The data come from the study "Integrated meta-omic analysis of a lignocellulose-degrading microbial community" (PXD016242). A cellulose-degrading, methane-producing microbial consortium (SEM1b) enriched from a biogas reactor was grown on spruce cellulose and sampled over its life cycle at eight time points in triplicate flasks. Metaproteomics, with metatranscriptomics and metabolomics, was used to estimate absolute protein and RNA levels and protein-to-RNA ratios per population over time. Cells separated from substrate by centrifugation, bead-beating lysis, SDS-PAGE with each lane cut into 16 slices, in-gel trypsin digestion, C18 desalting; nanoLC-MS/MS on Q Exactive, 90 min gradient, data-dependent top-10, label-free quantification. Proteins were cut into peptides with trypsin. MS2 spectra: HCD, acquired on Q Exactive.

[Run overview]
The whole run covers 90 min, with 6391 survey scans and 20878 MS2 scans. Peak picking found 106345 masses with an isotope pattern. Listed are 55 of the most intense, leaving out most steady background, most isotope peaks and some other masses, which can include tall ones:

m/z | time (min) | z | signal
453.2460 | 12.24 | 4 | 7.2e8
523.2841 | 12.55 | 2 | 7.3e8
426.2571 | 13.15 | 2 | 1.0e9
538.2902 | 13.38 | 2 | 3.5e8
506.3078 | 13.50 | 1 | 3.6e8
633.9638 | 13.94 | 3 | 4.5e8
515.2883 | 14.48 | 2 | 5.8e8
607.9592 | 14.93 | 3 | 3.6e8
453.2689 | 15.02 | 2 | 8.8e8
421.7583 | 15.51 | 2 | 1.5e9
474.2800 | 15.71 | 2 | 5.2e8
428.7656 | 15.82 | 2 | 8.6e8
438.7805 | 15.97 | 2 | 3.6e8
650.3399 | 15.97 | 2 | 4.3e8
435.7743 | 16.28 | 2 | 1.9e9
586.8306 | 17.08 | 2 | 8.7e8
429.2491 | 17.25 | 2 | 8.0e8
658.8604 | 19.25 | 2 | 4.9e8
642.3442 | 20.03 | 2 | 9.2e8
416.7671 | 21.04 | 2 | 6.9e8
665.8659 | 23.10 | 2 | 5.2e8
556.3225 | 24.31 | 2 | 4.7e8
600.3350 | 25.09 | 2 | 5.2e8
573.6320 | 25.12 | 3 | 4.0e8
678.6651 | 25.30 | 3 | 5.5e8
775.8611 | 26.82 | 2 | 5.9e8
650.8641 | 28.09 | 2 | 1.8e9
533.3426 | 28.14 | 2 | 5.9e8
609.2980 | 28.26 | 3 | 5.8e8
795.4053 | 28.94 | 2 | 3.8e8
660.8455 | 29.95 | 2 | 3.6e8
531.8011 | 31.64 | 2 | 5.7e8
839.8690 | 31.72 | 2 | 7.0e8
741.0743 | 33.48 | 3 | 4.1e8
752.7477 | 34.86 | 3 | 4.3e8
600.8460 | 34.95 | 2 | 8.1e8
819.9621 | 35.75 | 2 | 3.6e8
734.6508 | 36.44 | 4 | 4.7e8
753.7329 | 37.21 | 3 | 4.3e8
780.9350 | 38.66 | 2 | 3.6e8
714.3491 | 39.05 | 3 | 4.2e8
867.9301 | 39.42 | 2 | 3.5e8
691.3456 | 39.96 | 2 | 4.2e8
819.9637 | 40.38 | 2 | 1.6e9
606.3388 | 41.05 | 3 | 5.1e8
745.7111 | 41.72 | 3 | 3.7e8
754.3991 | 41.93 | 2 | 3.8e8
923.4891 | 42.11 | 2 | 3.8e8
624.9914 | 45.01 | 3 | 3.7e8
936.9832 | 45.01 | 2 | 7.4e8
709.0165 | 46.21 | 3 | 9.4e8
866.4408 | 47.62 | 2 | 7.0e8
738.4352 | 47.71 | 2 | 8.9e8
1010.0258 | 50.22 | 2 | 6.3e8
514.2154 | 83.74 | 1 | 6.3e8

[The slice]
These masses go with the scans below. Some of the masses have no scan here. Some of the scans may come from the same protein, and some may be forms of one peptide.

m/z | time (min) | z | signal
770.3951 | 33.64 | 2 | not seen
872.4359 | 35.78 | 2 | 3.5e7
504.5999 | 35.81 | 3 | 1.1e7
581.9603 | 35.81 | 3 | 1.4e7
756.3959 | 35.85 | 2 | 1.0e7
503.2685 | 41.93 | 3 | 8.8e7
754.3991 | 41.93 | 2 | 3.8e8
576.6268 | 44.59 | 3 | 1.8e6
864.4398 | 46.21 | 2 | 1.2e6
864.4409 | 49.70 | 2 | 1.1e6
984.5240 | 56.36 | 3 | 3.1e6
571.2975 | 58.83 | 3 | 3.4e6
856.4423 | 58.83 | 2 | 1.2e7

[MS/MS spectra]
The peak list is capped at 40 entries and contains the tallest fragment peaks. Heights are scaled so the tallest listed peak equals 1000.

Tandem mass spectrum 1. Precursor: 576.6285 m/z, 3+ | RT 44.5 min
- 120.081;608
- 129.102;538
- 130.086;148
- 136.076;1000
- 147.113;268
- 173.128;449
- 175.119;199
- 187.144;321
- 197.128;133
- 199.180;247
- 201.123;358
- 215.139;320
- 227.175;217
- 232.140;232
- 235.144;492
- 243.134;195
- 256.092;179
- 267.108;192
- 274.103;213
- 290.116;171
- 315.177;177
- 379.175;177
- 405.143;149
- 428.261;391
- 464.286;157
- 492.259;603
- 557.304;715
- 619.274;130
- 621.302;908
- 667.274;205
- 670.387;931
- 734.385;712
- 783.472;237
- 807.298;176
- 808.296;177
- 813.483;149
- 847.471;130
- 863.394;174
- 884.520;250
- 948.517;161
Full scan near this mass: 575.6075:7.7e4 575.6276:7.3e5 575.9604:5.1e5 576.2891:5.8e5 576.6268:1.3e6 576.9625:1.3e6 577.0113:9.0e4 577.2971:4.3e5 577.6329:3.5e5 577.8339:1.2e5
Peak labels: 136.076 is Y immonium; 175.119 is y1; 232.140 is y2; 235.144 is a2; 256.092 is DTG-H2O internal; 274.103 is DTG internal; 290.116 is TGM internal; 315.177 is y3-CH4SO; 379.175 is y3; 405.143 is DTGM internal; 428.261 is y4-CH4SO; 492.259 is y4; 557.304 is y5-CH4SO; 621.302 is y5; 667.274 is b6; 670.387 is y6-CH4SO; 734.385 is y6; 783.472 is y7-CH4SO; 847.471 is y7; 863.394 is b8-H2O; 884.520 is y8-CH4SO; 948.517 is y8
Sequence: VYDTGMITILEIM(ox)GR
How sure: 99%
From: Pyrophosphate--fructose 6-phosphate 1-phosphotransferase (pfp, A3DCA6, Acetivibrio thermocellus)

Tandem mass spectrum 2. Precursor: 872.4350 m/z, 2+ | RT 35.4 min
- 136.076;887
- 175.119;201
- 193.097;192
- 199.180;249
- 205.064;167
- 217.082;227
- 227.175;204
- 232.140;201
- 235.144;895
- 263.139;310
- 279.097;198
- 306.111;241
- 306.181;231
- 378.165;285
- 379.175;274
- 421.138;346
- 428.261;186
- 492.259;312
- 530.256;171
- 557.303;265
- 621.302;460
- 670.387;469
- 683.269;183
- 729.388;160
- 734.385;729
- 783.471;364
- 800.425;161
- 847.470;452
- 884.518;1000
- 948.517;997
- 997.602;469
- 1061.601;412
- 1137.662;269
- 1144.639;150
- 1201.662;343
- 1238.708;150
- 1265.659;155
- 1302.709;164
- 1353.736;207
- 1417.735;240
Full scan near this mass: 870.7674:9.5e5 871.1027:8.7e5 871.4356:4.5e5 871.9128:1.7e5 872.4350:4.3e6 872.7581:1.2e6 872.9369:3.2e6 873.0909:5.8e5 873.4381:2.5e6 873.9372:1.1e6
Relative to scan 1, the neutral mass is about 15.99 Da heavier. The peaks in common include that scan's y1, y2, y3, y4, y5, y6, y7 and y8. Moved by the same mass: that scan's b6 to 683.269.
Peak labels: 136.076 is Y immonium; 175.119 is y1; 199.180 is IL-CO internal; 205.064 is GM(ox) internal; 217.082 is DT internal; 227.175 is IL internal; 232.140 is y2; 235.144 is a2; 263.139 is b2; 279.097 is YD internal; 306.111 is TGM(ox) internal; 378.165 is b3; 379.175 is y3; 421.138 is DTGM(ox) internal; 428.261 is y4-CH4SO; 492.259 is y4; 557.303 is y5-CH4SO; 621.302 is y5; 670.387 is y6-CH4SO; 683.269 is b6; 734.385 is y6; 783.471 is y7-CH4SO; 847.470 is y7; 884.518 is y8-CH4SO; 948.517 is y8; 997.602 is y9-CH4SO; 1061.601 is y9; 1144.639 is y10-CH4SO; 1201.662 is y11-CH4SO; 1265.659 is y11; 1302.709 is y12-CH4SO; 1417.735 is y13-CH4SO
Sequence: VYDTGM(ox)ITILEIM(ox)GR
How sure: 99%
From: Pyrophosphate--fructose 6-phosphate 1-phosphotransferase (pfp, A3DCA6, Acetivibrio thermocellus)

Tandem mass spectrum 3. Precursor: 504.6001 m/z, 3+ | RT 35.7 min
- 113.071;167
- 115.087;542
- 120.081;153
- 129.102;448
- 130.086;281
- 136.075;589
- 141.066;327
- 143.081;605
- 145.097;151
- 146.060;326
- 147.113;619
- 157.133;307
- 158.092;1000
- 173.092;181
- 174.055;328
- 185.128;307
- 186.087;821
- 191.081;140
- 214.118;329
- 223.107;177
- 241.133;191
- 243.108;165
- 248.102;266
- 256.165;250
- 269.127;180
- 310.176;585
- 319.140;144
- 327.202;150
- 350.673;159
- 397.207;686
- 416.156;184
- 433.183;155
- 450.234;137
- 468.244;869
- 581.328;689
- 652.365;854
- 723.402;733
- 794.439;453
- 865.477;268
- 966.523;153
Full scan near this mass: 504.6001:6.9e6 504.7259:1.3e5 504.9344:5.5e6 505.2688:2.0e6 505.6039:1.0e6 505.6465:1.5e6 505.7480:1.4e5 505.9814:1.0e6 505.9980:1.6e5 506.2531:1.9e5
Peak labels: 115.087 is AA-CO internal; 129.102 is y1-H2O; 130.086 is y1-NH3; 136.075 is Y immonium; 143.081 is AA internal; 145.097 is TA-CO internal; 147.113 is y1; 157.133 is AL-CO internal; 158.092 is a2; 173.092 is TA internal; 185.128 is AL internal; 186.087 is b2; 214.118 is AAA internal; 243.108 is b3; 248.102 is GW(kyn) internal; 256.165 is AAL internal; 310.176 is y2; 319.140 is AGW(kyn) internal; 327.202 is AAAL internal; 397.207 is y3; 416.156 is b4-NH3; 433.183 is b4; 450.234 is y4-H2O; 468.244 is y4; 581.328 is y5; 652.365 is y6; 723.402 is y7; 794.439 is y8; 865.477 is y9; 966.523 is y10
Sequence: NAGW(kyn)LTAAAALASYK
How sure: 90%
From: Pyrophosphate--fructose 6-phosphate 1-phosphotransferase (pfp, A3DCA6, Acetivibrio thermocellus)

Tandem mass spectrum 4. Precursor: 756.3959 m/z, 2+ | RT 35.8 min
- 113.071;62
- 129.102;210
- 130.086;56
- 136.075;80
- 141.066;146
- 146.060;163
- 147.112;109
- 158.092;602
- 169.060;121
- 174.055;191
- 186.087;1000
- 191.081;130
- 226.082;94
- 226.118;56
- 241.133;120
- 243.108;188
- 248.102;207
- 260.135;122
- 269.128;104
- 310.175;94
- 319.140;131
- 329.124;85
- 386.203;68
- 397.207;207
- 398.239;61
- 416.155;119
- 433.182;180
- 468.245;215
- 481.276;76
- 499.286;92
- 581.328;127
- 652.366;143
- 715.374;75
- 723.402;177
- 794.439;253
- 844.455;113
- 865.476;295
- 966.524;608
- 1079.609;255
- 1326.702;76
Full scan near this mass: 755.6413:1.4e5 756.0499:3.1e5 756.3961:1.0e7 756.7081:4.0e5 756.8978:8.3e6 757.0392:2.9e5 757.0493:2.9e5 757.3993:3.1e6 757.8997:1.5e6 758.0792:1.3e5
The same neutral mass as scan 3, at another charge and at about the same time. Shared peaks include that scan's y3, y4, y5, y6, y7, y8, y9 and y10.
Peak labels: 129.102 is y1-H2O; 130.086 is y1-NH3; 136.075 is Y immonium; 147.112 is y1; 158.092 is a2; 169.060 is b2-NH3; 186.087 is b2; 226.082 is b3-NH3; 243.108 is b3; 248.102 is GW(kyn) internal; 310.175 is y2; 319.140 is AGW(kyn) internal; 397.207 is y3; 416.155 is b4-NH3; 433.182 is b4; 468.245 is y4; 581.328 is y5; 652.366 is y6; 723.402 is y7; 794.439 is y8; 865.476 is y9; 966.524 is y10; 1079.609 is y11; 1326.702 is y13
Sequence: NAGW(kyn)LTAAAALASYK
How sure: 90%
From: Pyrophosphate--fructose 6-phosphate 1-phosphotransferase (pfp, A3DCA6, Acetivibrio thermocellus)

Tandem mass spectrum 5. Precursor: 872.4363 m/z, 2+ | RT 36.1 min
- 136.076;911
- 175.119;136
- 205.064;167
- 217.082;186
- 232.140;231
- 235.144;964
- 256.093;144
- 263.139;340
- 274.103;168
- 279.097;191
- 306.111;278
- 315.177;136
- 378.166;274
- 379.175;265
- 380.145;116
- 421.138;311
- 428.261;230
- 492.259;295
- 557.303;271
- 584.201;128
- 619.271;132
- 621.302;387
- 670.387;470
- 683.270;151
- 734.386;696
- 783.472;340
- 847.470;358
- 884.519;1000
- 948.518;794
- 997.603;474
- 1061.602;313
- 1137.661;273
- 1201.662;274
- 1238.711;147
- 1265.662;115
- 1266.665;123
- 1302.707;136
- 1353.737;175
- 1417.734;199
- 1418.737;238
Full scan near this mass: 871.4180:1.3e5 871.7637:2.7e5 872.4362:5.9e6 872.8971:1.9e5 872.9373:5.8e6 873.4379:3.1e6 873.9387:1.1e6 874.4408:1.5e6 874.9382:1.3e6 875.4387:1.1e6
The same precursor as scan 2. The peaks in common include scan 2's y3, y4, y5, y6, y7, y8, y9 and y11.
Peak labels: 136.076 is Y immonium; 175.119 is y1; 205.064 is GM(ox) internal; 217.082 is DT internal; 232.140 is y2; 235.144 is a2; 256.093 is DTG-H2O internal; 263.139 is b2; 274.103 is DTG internal; 279.097 is YD internal; 306.111 is TGM(ox) internal; 315.177 is y3-CH4SO; 378.166 is b3; 379.175 is y3; 380.145 is YDT internal; 421.138 is DTGM(ox) internal; 428.261 is y4-CH4SO; 492.259 is y4; 557.303 is y5-CH4SO; 619.271 is b6-CH4SO; 621.302 is y5; 670.387 is y6-CH4SO; 683.270 is b6; 734.386 is y6; 783.472 is y7-CH4SO; 847.470 is y7; 884.519 is y8-CH4SO; 948.518 is y8; 997.603 is y9-CH4SO; 1061.602 is y9; 1201.662 is y11-CH4SO; 1265.662 is y11; 1266.665 is y11 isotope; 1302.707 is y12-CH4SO; 1417.734 is y13-CH4SO; 1418.737 is y13-CH4SO isotope
Sequence: VYDTGM(ox)ITILEIM(ox)GR
How sure: 99%
From: Pyrophosphate--fructose 6-phosphate 1-phosphotransferase (pfp, A3DCA6, Acetivibrio thermocellus)

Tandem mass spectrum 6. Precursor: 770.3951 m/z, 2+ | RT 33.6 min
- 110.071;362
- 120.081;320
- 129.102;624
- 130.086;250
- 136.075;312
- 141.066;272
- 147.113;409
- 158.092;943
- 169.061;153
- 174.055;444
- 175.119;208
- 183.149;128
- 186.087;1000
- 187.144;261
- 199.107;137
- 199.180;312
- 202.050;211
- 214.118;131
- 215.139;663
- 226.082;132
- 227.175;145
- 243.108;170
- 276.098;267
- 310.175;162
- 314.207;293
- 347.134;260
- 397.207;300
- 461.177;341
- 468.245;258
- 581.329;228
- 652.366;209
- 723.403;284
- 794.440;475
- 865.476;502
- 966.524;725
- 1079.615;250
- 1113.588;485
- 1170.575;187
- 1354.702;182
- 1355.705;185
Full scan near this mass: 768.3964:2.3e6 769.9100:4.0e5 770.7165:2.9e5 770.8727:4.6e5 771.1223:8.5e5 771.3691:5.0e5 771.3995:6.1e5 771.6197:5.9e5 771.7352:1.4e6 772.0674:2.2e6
Compared with scan 3, this peptide measures about 28.00 Da heavier. Shared peaks include that scan's y3, y4, y5, y6, y7, y8, y9 and y10. Moved by the same mass: scan 3's b4 to 461.177.
Peak labels: 129.102 is y1-H2O; 130.086 is y1-NH3; 136.075 is Y immonium; 147.113 is y1; 158.092 is a2; 169.061 is b2-NH3; 186.087 is b2; 187.144 is LT-CO internal; 214.118 is AAA internal; 215.139 is LT internal; 226.082 is b3-NH3; 243.108 is b3; 276.098 is GW(diox) internal; 310.175 is y2; 347.134 is AGW(diox) internal; 397.207 is y3; 461.177 is b4; 468.245 is y4; 581.329 is y5; 652.366 is y6; 723.403 is y7; 794.440 is y8; 865.476 is y9; 966.524 is y10; 1079.615 is y11; 1354.702 is y13; 1355.705 is y13 isotope
Sequence: NAGW(diox)LTAAAALASYK
How sure: 90%
From: Pyrophosphate--fructose 6-phosphate 1-phosphotransferase (pfp, A3DCA6, Acetivibrio thermocellus)

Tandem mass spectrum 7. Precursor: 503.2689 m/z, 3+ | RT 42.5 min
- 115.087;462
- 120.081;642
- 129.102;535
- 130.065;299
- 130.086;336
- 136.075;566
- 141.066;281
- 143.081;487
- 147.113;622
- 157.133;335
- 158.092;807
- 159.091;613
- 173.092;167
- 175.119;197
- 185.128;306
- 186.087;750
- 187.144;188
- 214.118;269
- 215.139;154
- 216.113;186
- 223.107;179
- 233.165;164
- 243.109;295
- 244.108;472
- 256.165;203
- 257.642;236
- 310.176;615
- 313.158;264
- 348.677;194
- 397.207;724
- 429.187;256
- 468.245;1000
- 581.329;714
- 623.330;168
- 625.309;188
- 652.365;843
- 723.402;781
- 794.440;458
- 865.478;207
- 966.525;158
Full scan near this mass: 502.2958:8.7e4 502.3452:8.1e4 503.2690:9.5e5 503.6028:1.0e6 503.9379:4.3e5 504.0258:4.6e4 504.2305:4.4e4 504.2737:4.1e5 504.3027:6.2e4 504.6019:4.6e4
Relative to scan 4, the neutral mass is about 3.99 Da lighter. Shared peaks include scan 4's y3, y4, y5, y6, y7, y8, y9 and y10. Shifted by that mass: scan 4's b4 to 429.187.
Peak labels: 115.087 is AA-CO internal; 129.102 is y1-H2O; 130.086 is y1-NH3; 136.075 is Y immonium; 143.081 is AA internal; 147.113 is y1; 157.133 is AL-CO internal; 158.092 is a2; 159.091 is W immonium; 173.092 is TA internal; 185.128 is AL internal; 186.087 is b2; 187.144 is LT-CO internal; 214.118 is AAA internal; 215.139 is LT internal; 216.113 is GW-CO internal; 243.109 is b3; 244.108 is GW internal; 256.165 is AAL internal; 310.176 is y2; 397.207 is y3; 429.187 is b4; 468.245 is y4; 581.329 is y5; 625.309 is b6-H2O; 652.365 is y6; 723.402 is y7; 794.440 is y8; 865.478 is y9; 966.525 is y10
Sequence: NAGWLTAAAALASYK
How sure: 99%
From: Pyrophosphate--fructose 6-phosphate 1-phosphotransferase (pfp, A3DCA6, Acetivibrio thermocellus)

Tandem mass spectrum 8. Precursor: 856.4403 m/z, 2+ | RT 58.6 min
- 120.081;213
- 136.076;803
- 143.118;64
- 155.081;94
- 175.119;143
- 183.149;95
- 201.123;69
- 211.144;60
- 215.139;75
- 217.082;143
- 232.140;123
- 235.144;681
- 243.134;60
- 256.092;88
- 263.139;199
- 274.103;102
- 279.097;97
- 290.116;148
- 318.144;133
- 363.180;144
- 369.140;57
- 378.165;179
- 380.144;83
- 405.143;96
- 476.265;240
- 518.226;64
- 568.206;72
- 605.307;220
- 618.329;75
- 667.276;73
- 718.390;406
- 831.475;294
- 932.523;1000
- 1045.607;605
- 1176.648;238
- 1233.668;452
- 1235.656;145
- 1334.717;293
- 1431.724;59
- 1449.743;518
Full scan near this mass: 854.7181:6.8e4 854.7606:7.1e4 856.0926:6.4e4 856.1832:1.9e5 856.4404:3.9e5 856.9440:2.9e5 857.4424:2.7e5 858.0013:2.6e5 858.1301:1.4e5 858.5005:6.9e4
Against scan 1, this peptide measures about 16.00 Da lighter. The peaks in common include that scan's b6, y1 and y2. Moved by the same mass: that scan's y3 to 363.180, y4 to 476.265, y5 to 605.307, y6 to 718.390, y7 to 831.475.
Peak labels: 136.076 is Y immonium; 175.119 is y1; 215.139 is IT internal; 217.082 is DT internal; 232.140 is y2; 235.144 is a2; 243.134 is LE internal; 256.092 is DTG-H2O internal; 263.139 is b2; 274.103 is DTG internal; 279.097 is YD internal; 290.116 is TGM internal; 363.180 is y3; 378.165 is b3; 380.144 is YDT internal; 405.143 is DTGM internal; 476.265 is y4; 518.226 is b5-H2O; 605.307 is y5; 667.276 is b6; 718.390 is y6; 831.475 is y7; 932.523 is y8; 1045.607 is y9; 1176.648 is y10; 1233.668 is y11; 1334.717 is y12; 1431.724 is y13-H2O; 1449.743 is y13
Sequence: VYDTGMITILEIMGR
How sure: 99%
From: Pyrophosphate--fructose 6-phosphate 1-phosphotransferase (pfp, A3DCA6, Acetivibrio thermocellus)

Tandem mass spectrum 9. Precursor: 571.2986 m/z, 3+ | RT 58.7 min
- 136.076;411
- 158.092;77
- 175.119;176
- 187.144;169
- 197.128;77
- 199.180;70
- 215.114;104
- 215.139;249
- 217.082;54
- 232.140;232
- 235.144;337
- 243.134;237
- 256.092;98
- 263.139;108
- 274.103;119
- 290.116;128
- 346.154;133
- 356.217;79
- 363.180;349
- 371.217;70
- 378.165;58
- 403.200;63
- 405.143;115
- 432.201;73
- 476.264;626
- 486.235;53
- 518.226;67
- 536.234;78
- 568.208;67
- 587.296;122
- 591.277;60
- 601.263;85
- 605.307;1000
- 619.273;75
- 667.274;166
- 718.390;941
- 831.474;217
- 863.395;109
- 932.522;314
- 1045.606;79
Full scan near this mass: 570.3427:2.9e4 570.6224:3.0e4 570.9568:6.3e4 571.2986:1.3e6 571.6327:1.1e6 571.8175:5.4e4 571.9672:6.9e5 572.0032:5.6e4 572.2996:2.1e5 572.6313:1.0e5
Same neutral mass as scan 8, at another charge and at about the same time. Shared peaks include that scan's y2, y3, y4, y5, y6, y7, y8 and y9.
Peak labels: 136.076 is Y immonium; 158.092 is y1-NH3; 175.119 is y1; 187.144 is IT-CO internal; 197.128 is IT-H2O internal; 215.114 is y2-NH3; 215.139 is IT internal; 217.082 is DT internal; 232.140 is y2; 235.144 is a2; 243.134 is LE internal; 256.092 is DTG-H2O internal; 263.139 is b2; 274.103 is DTG internal; 290.116 is TGM internal; 346.154 is y3-NH3; 356.217 is ILE internal; 363.180 is y3; 378.165 is b3; 403.200 is TGMI internal; 405.143 is DTGM internal; 476.264 is y4; 518.226 is b5-H2O; 536.234 is b5; 587.296 is y5-H2O; 605.307 is y5; 667.274 is b6; 718.390 is y6; 831.474 is y7; 863.395 is b8-H2O; 932.522 is y8; 1045.606 is y9
Sequence: VYDTGMITILEIMGR
How sure: 99%
From: Pyrophosphate--fructose 6-phosphate 1-phosphotransferase (pfp, A3DCA6, Acetivibrio thermocellus)

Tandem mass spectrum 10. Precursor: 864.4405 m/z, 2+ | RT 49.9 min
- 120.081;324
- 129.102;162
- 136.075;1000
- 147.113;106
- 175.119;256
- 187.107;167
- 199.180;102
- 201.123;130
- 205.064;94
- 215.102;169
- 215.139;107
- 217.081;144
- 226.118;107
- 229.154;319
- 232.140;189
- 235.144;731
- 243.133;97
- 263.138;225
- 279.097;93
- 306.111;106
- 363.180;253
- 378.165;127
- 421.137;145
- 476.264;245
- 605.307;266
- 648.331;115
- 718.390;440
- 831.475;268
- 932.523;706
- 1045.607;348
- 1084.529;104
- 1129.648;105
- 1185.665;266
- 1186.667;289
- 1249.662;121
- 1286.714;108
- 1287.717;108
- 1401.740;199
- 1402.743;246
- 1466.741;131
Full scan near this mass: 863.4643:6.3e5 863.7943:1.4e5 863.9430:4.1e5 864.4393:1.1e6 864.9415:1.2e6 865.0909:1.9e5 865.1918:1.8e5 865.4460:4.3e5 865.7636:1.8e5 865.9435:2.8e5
Relative to scan 2, the neutral mass is about 15.99 Da lighter. Recurring here: that scan's b2, b3, y1 and y2. Shifted by that mass: scan 2's y3 to 363.180, y4 to 476.264, y5 to 605.307, y6 to 718.390, y7 to 831.475.
Peak labels: 136.075 is Y immonium; 175.119 is y1; 205.064 is GM(ox) internal; 215.139 is IT internal; 217.081 is DT internal; 232.140 is y2; 235.144 is a2; 243.133 is LE internal; 263.138 is b2; 279.097 is YD internal; 306.111 is TGM(ox) internal; 363.180 is y3; 378.165 is b3; 421.137 is DTGM(ox) internal; 476.264 is y4; 605.307 is y5; 718.390 is y6; 831.475 is y7; 932.523 is y8; 1045.607 is y9; 1185.665 is y11-CH4SO; 1186.667 is y11-CH4SO isotope; 1249.662 is y11; 1286.714 is y12-CH4SO; 1287.717 is y12-CH4SO isotope; 1401.740 is y13-CH4SO; 1402.743 is y13-CH4SO isotope
Sequence: VYDTGM(ox)ITILEIMGR
How sure: 99%
From: Pyrophosphate--fructose 6-phosphate 1-phosphotransferase (pfp, A3DCA6, Acetivibrio thermocellus)

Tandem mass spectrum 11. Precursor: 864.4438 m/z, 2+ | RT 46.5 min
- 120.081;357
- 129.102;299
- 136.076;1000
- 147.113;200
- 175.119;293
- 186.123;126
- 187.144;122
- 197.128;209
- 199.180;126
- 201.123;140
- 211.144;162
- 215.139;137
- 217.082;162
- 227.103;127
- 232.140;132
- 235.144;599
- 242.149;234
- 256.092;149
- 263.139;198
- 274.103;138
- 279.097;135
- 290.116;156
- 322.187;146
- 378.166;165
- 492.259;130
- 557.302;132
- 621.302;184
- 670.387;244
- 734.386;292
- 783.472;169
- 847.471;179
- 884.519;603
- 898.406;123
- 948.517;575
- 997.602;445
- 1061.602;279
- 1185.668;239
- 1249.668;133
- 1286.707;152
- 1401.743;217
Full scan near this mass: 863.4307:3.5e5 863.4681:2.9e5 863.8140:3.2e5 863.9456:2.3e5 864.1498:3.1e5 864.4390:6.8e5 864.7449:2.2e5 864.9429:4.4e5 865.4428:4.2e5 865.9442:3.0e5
Same precursor as scan 10, but 3 min earlier. A modification may sit on another residue here, which would move the fragments between the two sites. Shared peaks include that scan's b2, b3, y1, y2 and y11.
Peak labels: 136.076 is Y immonium; 175.119 is y1; 187.144 is IT-CO internal; 197.128 is IT-H2O internal; 215.139 is IT internal; 217.082 is DT internal; 232.140 is y2; 235.144 is a2; 256.092 is DTG-H2O internal; 263.139 is b2; 274.103 is DTG internal; 279.097 is YD internal; 290.116 is TGM internal; 378.166 is b3; 492.259 is y4; 557.302 is y5-CH4SO; 621.302 is y5; 670.387 is y6-CH4SO; 734.386 is y6; 783.472 is y7-CH4SO; 847.471 is y7; 884.519 is y8-CH4SO; 948.517 is y8; 997.602 is y9-CH4SO; 1061.602 is y9; 1185.668 is y11-CH4SO; 1249.668 is y11; 1286.707 is y12-CH4SO; 1401.743 is y13-CH4SO
Sequence: VYDTGMITILEIM(ox)GR
How sure: 90%
From: Pyrophosphate--fructose 6-phosphate 1-phosphotransferase (pfp, A3DCA6, Acetivibrio thermocellus)

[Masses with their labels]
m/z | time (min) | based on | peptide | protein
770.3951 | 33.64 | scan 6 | NAGW(diox)LTAAAALASYK | pfp
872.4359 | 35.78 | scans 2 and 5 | VYDTGM(ox)ITILEIM(ox)GR | pfp
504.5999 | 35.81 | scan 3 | NAGW(kyn)LTAAAALASYK | pfp
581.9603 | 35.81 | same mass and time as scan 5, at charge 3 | VYDTGM(ox)ITILEIM(ox)GR | pfp
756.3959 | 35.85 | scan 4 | NAGW(kyn)LTAAAALASYK | pfp
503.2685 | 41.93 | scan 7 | NAGWLTAAAALASYK | pfp
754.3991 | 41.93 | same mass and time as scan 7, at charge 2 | NAGWLTAAAALASYK | pfp
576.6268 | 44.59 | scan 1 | VYDTGMITILEIM(ox)GR | pfp
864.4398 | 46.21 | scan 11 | VYDTGMITILEIM(ox)GR | pfp
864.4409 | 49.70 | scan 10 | VYDTGM(ox)ITILEIMGR | pfp
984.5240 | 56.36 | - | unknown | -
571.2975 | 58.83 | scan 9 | VYDTGMITILEIMGR | pfp
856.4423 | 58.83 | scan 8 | VYDTGMITILEIMGR | pfp

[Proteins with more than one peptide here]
- Scans 1, 2, 3, 4, 5, 6, 7, 8, 9, 10 and 11: 2 peptides of Pyrophosphate--fructose 6-phosphate 1-phosphotransferase (pfp, A3DCA6, Acetivibrio thermocellus). These scans cover residues 177-206 of its 415 residues.